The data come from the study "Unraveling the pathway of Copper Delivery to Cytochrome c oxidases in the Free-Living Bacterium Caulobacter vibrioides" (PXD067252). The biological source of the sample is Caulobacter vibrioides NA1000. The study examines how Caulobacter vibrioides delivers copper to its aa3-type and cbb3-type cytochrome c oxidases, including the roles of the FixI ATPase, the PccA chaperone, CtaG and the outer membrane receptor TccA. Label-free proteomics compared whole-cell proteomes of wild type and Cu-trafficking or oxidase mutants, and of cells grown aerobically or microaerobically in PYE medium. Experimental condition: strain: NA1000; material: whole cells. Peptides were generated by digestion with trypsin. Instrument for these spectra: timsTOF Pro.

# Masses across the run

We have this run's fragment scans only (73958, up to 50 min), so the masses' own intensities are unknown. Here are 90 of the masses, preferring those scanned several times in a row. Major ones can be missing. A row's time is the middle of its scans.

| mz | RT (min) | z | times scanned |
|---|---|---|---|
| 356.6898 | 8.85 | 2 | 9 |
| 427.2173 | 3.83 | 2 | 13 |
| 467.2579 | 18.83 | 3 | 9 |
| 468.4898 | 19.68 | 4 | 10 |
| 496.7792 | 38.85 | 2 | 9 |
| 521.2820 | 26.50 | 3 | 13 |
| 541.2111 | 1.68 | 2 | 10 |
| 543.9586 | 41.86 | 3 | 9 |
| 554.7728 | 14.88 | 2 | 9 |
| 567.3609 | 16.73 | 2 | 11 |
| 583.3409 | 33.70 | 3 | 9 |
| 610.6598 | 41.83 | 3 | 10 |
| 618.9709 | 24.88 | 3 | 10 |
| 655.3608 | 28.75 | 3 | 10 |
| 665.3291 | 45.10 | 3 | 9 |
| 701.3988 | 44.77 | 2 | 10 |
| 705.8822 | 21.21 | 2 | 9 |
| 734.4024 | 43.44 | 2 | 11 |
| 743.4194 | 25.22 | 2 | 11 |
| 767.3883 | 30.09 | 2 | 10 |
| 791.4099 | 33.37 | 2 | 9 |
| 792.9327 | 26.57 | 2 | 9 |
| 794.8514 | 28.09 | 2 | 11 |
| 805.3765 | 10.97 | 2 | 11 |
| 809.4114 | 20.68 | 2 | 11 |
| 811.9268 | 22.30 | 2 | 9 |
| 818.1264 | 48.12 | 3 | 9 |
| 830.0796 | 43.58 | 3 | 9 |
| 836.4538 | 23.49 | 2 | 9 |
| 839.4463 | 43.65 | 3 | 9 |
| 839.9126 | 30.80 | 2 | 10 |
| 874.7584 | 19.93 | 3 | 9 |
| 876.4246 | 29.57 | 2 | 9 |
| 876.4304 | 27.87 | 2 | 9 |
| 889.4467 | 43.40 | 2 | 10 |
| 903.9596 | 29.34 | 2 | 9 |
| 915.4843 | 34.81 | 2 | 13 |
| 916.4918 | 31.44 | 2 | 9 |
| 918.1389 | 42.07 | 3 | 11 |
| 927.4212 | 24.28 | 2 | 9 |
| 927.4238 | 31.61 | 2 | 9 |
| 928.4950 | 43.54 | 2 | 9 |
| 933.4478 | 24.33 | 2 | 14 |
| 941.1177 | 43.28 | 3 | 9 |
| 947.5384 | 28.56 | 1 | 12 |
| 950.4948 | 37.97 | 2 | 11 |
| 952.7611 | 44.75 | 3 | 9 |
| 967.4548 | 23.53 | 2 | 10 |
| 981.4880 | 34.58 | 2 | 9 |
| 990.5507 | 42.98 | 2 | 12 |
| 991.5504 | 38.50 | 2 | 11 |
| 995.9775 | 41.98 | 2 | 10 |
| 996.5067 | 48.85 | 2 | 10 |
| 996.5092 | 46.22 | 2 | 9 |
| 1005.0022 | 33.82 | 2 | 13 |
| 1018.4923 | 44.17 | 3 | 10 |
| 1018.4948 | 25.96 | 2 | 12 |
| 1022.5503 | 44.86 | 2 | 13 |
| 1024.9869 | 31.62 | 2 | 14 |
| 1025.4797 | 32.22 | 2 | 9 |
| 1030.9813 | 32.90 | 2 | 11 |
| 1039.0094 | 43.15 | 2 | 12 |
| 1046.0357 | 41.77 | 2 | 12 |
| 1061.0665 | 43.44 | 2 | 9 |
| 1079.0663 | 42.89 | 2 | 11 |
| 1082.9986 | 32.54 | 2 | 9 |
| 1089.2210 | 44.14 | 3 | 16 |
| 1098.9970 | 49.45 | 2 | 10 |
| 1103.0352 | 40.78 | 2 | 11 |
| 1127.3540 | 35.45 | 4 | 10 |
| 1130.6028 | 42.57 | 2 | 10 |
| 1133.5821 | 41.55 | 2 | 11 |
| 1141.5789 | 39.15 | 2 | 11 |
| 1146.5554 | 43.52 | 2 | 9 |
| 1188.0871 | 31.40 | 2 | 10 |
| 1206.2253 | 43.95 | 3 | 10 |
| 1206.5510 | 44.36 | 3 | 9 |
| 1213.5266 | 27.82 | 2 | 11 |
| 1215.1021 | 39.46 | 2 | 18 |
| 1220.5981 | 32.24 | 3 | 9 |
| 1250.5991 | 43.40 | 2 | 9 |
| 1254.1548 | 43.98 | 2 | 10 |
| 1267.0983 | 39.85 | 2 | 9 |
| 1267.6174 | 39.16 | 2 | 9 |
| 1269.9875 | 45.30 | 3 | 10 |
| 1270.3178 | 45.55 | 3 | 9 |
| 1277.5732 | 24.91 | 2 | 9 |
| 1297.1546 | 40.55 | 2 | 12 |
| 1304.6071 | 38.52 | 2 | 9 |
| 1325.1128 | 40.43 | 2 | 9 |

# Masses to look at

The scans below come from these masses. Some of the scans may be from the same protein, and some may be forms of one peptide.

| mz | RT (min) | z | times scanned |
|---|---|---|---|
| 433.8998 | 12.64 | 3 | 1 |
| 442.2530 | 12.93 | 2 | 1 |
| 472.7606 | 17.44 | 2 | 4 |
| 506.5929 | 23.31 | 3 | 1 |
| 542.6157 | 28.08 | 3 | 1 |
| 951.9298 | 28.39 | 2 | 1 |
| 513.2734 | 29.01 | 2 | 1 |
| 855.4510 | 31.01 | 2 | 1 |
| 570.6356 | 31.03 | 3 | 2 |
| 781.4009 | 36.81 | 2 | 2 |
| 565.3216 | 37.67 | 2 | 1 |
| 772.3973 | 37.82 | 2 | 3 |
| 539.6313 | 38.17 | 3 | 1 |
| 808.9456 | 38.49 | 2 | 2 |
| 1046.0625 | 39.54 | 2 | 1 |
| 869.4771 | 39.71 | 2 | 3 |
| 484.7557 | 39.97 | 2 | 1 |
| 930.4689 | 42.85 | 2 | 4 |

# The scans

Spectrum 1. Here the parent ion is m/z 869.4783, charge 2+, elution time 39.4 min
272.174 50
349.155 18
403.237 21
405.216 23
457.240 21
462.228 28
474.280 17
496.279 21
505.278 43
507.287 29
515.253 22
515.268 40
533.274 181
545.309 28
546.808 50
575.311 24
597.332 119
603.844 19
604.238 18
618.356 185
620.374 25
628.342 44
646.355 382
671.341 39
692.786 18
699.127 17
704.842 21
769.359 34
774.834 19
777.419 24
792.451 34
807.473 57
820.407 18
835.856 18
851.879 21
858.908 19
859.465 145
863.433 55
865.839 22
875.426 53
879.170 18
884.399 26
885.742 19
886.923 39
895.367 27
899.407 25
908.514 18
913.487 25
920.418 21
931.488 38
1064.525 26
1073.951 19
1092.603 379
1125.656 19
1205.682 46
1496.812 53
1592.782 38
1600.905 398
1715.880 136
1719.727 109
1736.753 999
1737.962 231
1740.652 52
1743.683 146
Peptide: IAGYGALPSTPLPEVPR [high, 99%]
Explained peaks: 272.174 y2, 405.216 b4, 462.228 b5, 496.279 int PSTPL, 505.278 a6, 515.268 b6-H2O, 533.274 b6, 546.808 y10++, 597.332 y5, 628.342 b7-H2O, 646.355 b7, 777.419 y15++, 807.473 y7, 908.514 y8, 913.487 b10-H2O, 931.488 b10, 1092.603 y10, 1205.682 y11, 1496.812 y14, 1737.962 parent

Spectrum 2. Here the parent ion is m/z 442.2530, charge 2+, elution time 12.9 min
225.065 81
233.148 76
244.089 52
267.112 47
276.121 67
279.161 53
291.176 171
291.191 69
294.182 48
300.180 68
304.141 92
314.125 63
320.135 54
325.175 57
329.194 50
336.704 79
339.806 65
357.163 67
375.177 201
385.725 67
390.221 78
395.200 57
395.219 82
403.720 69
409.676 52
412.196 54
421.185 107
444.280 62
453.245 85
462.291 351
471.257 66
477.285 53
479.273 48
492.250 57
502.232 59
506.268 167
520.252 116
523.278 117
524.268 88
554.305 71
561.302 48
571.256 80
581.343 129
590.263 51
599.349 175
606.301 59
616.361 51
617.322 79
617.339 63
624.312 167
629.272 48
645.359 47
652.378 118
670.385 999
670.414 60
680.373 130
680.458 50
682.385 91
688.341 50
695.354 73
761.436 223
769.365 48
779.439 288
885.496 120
Peptide: NVAHTTLK [high, 99%]
Explained peaks: 291.176 y5-H2O++, 300.180 y5++, 304.141 b6-NH3++, 444.280 y4-H2O, 453.245 int HTTL, 462.291 y4, 581.343 y5-H2O, 599.349 y5, 606.301 b6-H2O, 624.312 b6, 652.378 y6-H2O, 670.385 y6

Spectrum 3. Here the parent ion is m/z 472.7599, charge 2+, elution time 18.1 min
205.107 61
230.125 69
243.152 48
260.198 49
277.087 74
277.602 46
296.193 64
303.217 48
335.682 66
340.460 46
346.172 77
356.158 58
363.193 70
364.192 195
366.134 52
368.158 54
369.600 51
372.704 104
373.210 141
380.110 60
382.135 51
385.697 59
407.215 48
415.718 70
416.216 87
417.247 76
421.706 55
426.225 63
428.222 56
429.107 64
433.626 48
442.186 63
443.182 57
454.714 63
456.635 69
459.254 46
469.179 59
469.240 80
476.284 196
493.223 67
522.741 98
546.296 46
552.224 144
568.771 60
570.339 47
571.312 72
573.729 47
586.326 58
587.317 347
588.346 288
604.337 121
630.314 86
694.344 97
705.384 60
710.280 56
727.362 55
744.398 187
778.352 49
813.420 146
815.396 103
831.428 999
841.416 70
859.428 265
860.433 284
Peptide: LSGT[-18.0106]QISTR [medium, 65%]; or LS[-18.0106]GTQISTR [very low, 10%]
Positional isomers that this scan does not fully resolve.
Explained peaks for the leading candidate: 335.682 y6-NH3++, 346.172 y3-NH3, 363.193 y3, 364.192 y7-NH3++, 372.704 y7++, 407.215 y8-H2O++, 416.216 y8++, 459.254 y4-NH3, 469.240 b5, 476.284 y4, 586.326 y5-H2O, 587.317 y5-NH3, 604.337 y5, 727.362 y7-NH3, 744.398 y7, 813.420 y8-H2O, 831.428 y8

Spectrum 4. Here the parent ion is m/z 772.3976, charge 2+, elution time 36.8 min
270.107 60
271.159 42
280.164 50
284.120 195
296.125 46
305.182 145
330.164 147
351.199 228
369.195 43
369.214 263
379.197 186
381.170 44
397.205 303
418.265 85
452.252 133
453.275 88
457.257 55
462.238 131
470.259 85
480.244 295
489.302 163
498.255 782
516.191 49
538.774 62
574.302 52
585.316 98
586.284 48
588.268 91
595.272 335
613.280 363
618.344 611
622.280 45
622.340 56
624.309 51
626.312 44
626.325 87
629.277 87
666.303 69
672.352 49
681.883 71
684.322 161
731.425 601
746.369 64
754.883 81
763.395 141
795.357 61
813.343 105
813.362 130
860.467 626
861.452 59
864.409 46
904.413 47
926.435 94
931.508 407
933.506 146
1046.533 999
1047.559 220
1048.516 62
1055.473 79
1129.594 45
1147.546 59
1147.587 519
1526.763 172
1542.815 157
Peptide: [-18.0106]-EATLTDAEIEALSAK [medium, 65%]
Explained peaks: 284.120 b3, 305.182 y3, 330.164 int LTD, 369.214 a4, 379.197 b4-H2O, 397.205 b4, 418.265 y4, 457.257 y9-H2O++, 470.259 a5, 480.244 b5-H2O, 489.302 y5, 498.255 b5, 574.302 y11++, 595.272 b6-H2O, 613.280 b6, 618.344 y6, 666.303 b7-H2O, 672.352 y13-H2O++, 684.322 b7, 731.425 y7, 763.395 parent-H2O++, 795.357 b8-H2O, 813.362 b8, 860.467 y8, 926.435 b9, 931.508 y9, 1046.533 y10, 1055.473 b10, 1147.587 y11

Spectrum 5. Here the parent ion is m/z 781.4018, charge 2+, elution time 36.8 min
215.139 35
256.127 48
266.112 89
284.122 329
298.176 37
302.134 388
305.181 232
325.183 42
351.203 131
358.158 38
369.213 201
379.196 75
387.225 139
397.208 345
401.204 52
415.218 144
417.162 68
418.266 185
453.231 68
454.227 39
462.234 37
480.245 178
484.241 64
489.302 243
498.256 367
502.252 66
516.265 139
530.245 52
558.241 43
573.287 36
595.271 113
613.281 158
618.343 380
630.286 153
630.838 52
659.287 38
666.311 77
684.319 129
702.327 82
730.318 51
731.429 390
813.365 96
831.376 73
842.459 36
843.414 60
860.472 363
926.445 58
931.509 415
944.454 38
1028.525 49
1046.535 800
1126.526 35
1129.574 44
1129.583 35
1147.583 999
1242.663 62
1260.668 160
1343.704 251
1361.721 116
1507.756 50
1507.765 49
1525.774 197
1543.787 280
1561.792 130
Peptide: EATLTDAEIEALSAK [high, 99%]
Explained peaks: 215.139 int TL, 284.122 b3-H2O, 302.134 b3, 305.181 y3, 387.225 a4, 397.208 b4-H2O, 401.204 int LTDA, 415.218 b4, 417.162 int TDAE, 418.266 y4, 489.302 y5, 498.256 b5-H2O, 516.265 b5, 613.281 b6-H2O, 618.343 y6, 630.838 y12++, 684.319 b7-H2O, 702.327 b7, 731.429 y7, 813.365 b8-H2O, 831.376 b8, 842.459 y8-H2O, 860.472 y8, 926.445 b9-H2O, 931.509 y9, 944.454 b9, 1028.525 y10-H2O, 1046.535 y10, 1126.526 b11-H2O, 1129.574 y11-H2O, 1147.583 y11, 1242.663 y12-H2O, 1260.668 y12, 1343.704 y13-H2O, 1361.721 y13, 1561.792 parent

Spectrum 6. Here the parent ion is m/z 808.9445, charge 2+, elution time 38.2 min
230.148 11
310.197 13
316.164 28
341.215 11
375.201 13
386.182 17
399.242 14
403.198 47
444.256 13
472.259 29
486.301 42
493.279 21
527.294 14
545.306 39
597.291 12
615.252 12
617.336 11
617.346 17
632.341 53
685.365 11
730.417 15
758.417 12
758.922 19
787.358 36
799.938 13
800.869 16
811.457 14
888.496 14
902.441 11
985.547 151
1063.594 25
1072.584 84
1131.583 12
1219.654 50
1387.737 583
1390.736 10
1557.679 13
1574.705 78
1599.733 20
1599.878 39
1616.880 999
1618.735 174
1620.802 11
Peptide: TKPAFSPSALMPLTR [high, 99%]
Explained peaks: 230.148 b2, 316.164 int PAF, 403.198 int PAFS, 444.256 int KPAF, 486.301 y4, 493.279 y9++, 527.294 b5-H2O, 545.306 b5, 617.346 y5, 632.341 b6, 685.365 y13-H2O++, 730.417 y6, 758.417 y14++, 758.922 y14++ isotope, 799.938 parent-H2O++, 888.496 y8, 985.547 y9, 1072.584 y10, 1131.583 b11, 1219.654 y11, 1387.737 y13, 1616.880 parent

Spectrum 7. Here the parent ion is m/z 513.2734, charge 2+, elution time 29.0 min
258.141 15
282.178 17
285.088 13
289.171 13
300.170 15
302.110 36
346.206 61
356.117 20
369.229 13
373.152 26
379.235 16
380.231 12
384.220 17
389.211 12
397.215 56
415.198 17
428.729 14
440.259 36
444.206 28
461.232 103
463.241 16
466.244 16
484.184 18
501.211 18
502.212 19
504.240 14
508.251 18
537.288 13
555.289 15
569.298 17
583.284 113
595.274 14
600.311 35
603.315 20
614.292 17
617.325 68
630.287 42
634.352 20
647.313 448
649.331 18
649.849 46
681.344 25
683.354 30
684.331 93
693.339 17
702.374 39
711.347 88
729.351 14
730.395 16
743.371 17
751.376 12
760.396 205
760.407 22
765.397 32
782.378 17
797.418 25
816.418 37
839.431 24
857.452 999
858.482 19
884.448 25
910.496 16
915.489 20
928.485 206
Peptide: PAPLWDAQK [high, 99%]
Explained peaks: 258.141 y2-NH3, 282.178 int APL, 300.170 int LW, 302.110 int WD, 346.206 y3, 373.152 int WDA, 379.235 b4, 415.198 int LWD, 444.206 y4-NH3, 461.232 y4, 501.211 int WDAQ, 583.284 int PLWDA, 630.287 y5-NH3, 647.313 y5, 711.347 int PLWDAQ, 743.371 y6-NH3, 751.376 b7, 760.396 y6, 839.431 y7-H2O, 857.452 y7, 928.485 y8

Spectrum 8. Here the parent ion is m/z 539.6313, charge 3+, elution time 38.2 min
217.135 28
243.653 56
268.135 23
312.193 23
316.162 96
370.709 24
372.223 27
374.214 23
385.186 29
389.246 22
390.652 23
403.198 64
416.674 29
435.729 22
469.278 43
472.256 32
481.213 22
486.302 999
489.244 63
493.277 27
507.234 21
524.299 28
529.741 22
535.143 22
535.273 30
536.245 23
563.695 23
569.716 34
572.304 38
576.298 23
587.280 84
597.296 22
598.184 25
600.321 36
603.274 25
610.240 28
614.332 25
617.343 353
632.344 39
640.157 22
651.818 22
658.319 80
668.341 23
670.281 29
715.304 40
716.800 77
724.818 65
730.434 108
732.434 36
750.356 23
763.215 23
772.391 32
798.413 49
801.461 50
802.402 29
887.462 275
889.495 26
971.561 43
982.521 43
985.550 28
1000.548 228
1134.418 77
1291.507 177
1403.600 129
Same neutral mass as scan 6, in a different charge state and at about the same time. Recurring here: that scan's b6, y4, y5, y6, y9 and y9++.
Peptide: TKPAFSPSALMPLTR [fairly high, 90%]
Explained peaks: 243.653 y4++, 312.193 int PLT, 372.223 y3-NH3, 389.246 y3, 403.198 int PAFS, 435.729 b9-NH3++, 469.278 y4-NH3, 486.302 y4, 493.277 y9++, 587.280 int PAFSPS, 600.321 y5-NH3, 614.332 b6-H2O, 617.343 y5, 632.344 b6, 730.434 y6, 798.413 b8-H2O, 801.461 y7, 887.462 b9, 982.521 b10-H2O, 985.550 y9, 1000.548 b10

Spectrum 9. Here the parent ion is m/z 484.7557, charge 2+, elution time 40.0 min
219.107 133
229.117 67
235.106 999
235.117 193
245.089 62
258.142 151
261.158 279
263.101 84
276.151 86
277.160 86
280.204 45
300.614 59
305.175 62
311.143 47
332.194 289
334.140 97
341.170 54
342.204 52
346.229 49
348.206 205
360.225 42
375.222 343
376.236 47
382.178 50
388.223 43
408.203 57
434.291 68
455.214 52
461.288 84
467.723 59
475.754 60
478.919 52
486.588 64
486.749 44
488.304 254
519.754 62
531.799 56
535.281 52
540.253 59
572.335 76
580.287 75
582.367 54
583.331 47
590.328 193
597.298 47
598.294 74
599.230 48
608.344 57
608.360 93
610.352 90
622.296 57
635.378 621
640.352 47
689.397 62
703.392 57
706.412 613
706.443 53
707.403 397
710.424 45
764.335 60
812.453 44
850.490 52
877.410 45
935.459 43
Peptide: DFAFLVEK [high, 99%]
Explained peaks: 229.117 int VE, 235.106 a2, 245.089 b2-H2O, 258.142 y2-H2O, 261.158 int FL, 263.101 b2, 276.151 y2, 332.194 int AFL, 334.140 b3, 342.204 int LVE, 360.225 int FLV, 375.222 y3, 475.754 parent-H2O++, 488.304 y4, 635.378 y5, 689.397 y6-NH3, 706.412 y6

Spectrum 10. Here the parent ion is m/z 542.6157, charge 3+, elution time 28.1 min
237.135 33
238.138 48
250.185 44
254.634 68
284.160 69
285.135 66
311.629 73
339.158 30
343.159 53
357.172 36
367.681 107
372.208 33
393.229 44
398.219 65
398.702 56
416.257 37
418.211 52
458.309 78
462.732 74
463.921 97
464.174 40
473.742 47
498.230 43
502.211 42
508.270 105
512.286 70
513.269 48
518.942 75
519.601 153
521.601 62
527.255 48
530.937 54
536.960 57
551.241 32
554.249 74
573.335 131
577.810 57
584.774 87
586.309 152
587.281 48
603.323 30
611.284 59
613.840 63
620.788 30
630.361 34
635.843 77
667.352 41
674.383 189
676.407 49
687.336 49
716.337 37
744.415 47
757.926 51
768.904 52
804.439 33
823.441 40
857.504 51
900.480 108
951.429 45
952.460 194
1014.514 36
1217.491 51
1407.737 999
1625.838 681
Peptide: AFHVRDPETDALVR [high, 99%]
Explained peaks: 458.309 y4, 498.230 int RDPE, 518.942 y13+++, 527.255 b9++, 573.335 y5, 584.774 b10++, 586.309 y10++, 611.284 b11-H2O++, 635.843 y11++, 674.383 y6, 768.904 y13-H2O++, 900.480 y8, 952.460 b8, 1407.737 y12, 1625.838 parent

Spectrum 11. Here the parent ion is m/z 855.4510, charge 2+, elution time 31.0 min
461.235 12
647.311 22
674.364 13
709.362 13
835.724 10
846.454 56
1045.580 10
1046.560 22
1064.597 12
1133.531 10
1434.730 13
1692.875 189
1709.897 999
Peptide: QGTLERPAPLWDAQK [low, 60%]
Explained peaks: 461.235 y4, 647.311 y5, 709.362 b13-H2O++, 846.454 parent-H2O++, 1045.580 b10-H2O, 1046.560 b10-NH3, 1709.897 parent

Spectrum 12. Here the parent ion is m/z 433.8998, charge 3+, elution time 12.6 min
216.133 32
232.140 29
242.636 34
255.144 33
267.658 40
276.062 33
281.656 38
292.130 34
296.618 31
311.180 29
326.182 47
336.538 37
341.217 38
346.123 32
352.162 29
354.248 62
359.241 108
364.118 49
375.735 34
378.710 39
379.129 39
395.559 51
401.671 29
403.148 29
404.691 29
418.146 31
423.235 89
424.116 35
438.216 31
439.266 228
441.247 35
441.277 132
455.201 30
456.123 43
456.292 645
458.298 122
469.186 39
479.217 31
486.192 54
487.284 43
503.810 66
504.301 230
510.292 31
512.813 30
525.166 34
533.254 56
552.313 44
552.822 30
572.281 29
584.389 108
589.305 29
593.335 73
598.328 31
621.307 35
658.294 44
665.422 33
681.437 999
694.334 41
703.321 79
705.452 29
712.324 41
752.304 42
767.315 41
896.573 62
Peptide: unidentified

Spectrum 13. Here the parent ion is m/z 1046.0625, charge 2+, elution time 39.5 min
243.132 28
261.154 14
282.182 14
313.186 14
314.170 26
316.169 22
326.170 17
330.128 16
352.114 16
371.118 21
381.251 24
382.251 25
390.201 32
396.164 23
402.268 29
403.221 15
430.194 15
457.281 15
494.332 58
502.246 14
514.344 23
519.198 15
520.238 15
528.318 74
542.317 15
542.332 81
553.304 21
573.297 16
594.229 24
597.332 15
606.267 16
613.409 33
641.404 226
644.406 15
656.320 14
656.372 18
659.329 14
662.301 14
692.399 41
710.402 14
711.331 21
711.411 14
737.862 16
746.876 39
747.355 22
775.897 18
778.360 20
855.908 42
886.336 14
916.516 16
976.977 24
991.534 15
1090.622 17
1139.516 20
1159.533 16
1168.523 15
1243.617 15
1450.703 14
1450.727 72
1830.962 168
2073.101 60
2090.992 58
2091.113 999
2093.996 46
Peptide: IFPALVPITPEHASVEENK [fairly high, 90%]
Explained peaks: 261.154 y2, 282.182 int PAL, 381.251 int PALV, 390.201 y3, 542.332 b5, 613.409 a6, 641.404 b6, 1139.516 y10, 1450.727 y13, 1830.962 b17, 2091.113 parent

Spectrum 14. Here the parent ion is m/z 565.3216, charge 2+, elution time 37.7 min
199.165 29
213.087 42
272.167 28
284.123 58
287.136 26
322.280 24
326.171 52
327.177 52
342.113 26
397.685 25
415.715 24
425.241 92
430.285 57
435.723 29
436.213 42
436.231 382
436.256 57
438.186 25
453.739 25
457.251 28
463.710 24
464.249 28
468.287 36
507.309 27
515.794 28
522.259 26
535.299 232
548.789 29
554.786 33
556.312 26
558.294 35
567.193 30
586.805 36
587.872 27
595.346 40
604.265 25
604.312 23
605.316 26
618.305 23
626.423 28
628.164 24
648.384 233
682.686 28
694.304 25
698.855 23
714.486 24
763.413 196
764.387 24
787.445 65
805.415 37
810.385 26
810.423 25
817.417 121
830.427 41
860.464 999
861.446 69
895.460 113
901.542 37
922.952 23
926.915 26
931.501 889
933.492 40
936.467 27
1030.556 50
Peptide: VVAPDLVGFGR [high, 99%]
Explained peaks: 213.087 int PD, 284.123 int APD, 326.171 int PDL, 425.241 int PDLV, 436.231 y4, 457.251 y9-H2O++, 464.249 b5-H2O, 515.794 y10++, 535.299 y5, 556.312 parent-H2O++, 595.346 b6, 648.384 y6, 763.413 y7, 860.464 y8, 931.501 y9

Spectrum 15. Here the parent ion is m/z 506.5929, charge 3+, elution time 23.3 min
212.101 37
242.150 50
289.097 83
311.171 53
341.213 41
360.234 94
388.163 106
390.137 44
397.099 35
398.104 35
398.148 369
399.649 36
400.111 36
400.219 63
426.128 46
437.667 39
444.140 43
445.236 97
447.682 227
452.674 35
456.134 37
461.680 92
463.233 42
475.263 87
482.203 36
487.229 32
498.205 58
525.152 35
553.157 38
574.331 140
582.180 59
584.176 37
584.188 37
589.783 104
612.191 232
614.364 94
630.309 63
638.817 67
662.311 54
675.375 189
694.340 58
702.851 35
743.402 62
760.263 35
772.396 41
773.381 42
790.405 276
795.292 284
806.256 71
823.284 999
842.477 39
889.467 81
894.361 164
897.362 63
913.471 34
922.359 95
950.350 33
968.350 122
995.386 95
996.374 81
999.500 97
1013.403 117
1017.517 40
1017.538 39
Peptide: LQVC[+57.0215]QVDTVDGRK [high, 99%]
Explained peaks: 242.150 b2, 341.213 b3, 360.234 y3, 388.163 int QVC[+57.0215], 445.236 y8++, 475.263 y4, 487.229 int VC[+57.0215]QV, 574.331 y5, 630.309 y11-NH3++, 638.817 y11++, 675.375 y6, 694.340 y12-NH3++, 702.851 y12++, 772.396 y7-H2O, 773.381 y7-NH3, 790.405 y7, 889.467 y8, 1017.538 y9

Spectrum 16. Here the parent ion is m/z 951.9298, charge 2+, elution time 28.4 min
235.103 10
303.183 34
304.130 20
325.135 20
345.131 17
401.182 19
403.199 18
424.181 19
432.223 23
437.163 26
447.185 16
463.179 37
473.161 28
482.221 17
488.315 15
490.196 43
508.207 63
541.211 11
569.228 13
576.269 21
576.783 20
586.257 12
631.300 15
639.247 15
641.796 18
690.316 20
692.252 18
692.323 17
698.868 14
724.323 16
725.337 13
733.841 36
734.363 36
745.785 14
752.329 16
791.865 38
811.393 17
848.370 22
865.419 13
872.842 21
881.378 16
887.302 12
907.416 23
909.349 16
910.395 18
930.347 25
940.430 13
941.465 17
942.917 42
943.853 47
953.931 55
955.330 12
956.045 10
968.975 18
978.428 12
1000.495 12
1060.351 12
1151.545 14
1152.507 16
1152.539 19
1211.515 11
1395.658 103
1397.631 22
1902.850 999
Peptide: SAYDAPFPDESYKEGAR [fairly high, 90%]
Explained peaks: 303.183 y3, 304.130 b3-H2O, 432.223 y4, 437.163 b4, 490.196 b5-H2O, 508.207 b5, 576.269 y10++, 725.337 y13-NH3++, 733.841 y13++, 752.329 b7, 942.917 parent-H2O++, 1151.545 y10, 1152.539 y10 isotope, 1395.658 y12, 1902.850 parent

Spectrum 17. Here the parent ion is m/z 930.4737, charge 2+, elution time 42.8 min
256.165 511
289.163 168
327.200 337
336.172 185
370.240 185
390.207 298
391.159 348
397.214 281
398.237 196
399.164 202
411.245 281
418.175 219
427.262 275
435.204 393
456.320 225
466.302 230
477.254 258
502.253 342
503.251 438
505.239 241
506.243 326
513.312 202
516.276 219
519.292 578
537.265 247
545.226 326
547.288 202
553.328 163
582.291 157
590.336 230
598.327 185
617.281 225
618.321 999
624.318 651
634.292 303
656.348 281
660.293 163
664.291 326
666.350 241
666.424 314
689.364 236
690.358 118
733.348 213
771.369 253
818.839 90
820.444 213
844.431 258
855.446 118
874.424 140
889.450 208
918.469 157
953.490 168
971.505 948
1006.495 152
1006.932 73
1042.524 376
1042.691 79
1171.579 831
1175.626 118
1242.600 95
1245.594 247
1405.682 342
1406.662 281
Peptide: ALAAAGYAEAVTFSFTNR [fairly high, 90%]
Explained peaks: 256.165 b3, 289.163 y2, 327.200 b4, 390.207 y3, 398.237 b5, 618.321 b7, 624.318 y5, 689.364 b8, 771.369 y6, 889.450 b10, 953.490 y8-H2O, 971.505 y8, 1042.524 y9, 1171.579 y10, 1242.600 y11, 1405.682 y12

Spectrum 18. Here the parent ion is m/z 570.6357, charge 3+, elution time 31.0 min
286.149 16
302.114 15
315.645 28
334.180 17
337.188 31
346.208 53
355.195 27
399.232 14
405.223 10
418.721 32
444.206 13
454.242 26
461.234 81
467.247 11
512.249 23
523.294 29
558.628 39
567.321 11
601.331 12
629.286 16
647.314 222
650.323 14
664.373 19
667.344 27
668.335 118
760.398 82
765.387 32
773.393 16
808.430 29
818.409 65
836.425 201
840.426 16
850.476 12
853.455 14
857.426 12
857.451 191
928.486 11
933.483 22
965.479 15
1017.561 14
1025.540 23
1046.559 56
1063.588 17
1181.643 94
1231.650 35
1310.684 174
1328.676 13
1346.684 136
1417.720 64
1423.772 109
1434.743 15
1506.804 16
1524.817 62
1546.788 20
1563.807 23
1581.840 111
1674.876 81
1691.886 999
Compared with scan 7, the neutral mass is about 684.35 Da heavier. Recurring here: scan 7's y3, y4, y5, y6, y7 and y8. Moved by the same mass: that scan's b4 to 1063.588 (b10 here).
Peptide: QGTLERPAPLWDAQK [high, 99%]
Explained peaks: 286.149 int ER, 302.114 int WD, 315.645 y5-NH3++, 334.180 b6-H2O++, 346.208 y3, 399.232 int LER, 418.721 b8-NH3++, 444.206 y4-NH3, 454.242 int ERPA, 461.234 y4, 467.247 b9-NH3++, 512.249 int PLWD, 523.294 b10-H2O++, 647.314 y5, 668.335 b6-NH3, 760.398 y6, 765.387 b7-NH3, 773.393 b14-H2O++, 836.425 b8-NH3, 840.426 y7-NH3, 853.455 b8, 857.451 y7, 928.486 y8, 933.483 b9-NH3, 1025.540 y9, 1046.559 b10-NH3, 1063.588 b10, 1181.643 y10, 1231.650 b11-H2O, 1310.684 y11, 1346.684 b12-H2O, 1417.720 b13-H2O, 1423.772 y12, 1506.804 y13-H2O, 1524.817 y13, 1581.840 y14

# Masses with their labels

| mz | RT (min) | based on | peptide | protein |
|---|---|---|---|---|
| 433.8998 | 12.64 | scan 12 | no label | - |
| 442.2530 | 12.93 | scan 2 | NVAHTTLK | dhmA |
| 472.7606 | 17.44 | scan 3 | LSGT[-18.0106]QISTR (uncertain) | pheT, if the peptide is right |
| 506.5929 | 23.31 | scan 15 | LQVC[+57.0215]QVDTVDGRK | pheT |
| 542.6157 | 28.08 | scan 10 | AFHVRDPETDALVR | PSK-family transcription factor (A0A0H3C609) |
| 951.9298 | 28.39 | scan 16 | SAYDAPFPDESYKEGAR | dhmA |
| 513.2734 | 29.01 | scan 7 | PAPLWDAQK | Uncharacterized protein (A0A0H3C8Q2) |
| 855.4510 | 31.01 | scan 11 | QGTLERPAPLWDAQK (uncertain) | Uncharacterized protein (A0A0H3C8Q2), if the peptide is right |
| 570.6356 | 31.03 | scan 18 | QGTLERPAPLWDAQK | Uncharacterized protein (A0A0H3C8Q2) |
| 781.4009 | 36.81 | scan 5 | EATLTDAEIEALSAK | pheT |
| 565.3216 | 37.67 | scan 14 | VVAPDLVGFGR | dhmA |
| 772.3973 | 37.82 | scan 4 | [-18.0106]-EATLTDAEIEALSAK (uncertain) | pheT, if the peptide is right |
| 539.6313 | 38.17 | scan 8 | TKPAFSPSALMPLTR | pheT |
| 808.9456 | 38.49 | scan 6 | TKPAFSPSALMPLTR | pheT |
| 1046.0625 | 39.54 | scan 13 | IFPALVPITPEHASVEENK | dhmA |
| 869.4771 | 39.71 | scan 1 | IAGYGALPSTPLPEVPR | pheT |
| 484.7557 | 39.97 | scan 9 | DFAFLVEK | pheT |
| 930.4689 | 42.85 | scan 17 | ALAAAGYAEAVTFSFTNR | pheT |

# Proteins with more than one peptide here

- Scans 1, 5, 6, 8, 9, 15 and 17: 6 peptides of Phenylalanine--tRNA ligase beta subunit (pheT, Q9A9E5). These scans cover residues 62-74, 469-485, 504-521, 699-721 and 771-785 of its 799 residues. Scans 3 and 4 may belong here too.
- Scans 2, 13, 14 and 16: 4 peptides of Haloalkane dehalogenase (dhmA, B8H3S9). These scans cover residues 76-86, 193-228 and 268-275 of its 302 residues.
- Scans 7 and 18: 2 peptides of Uncharacterized protein (CCNA_02295, A0A0H3C8Q2). These scans cover residues 29-43 of its 106 residues. Scan 11 may belong here too.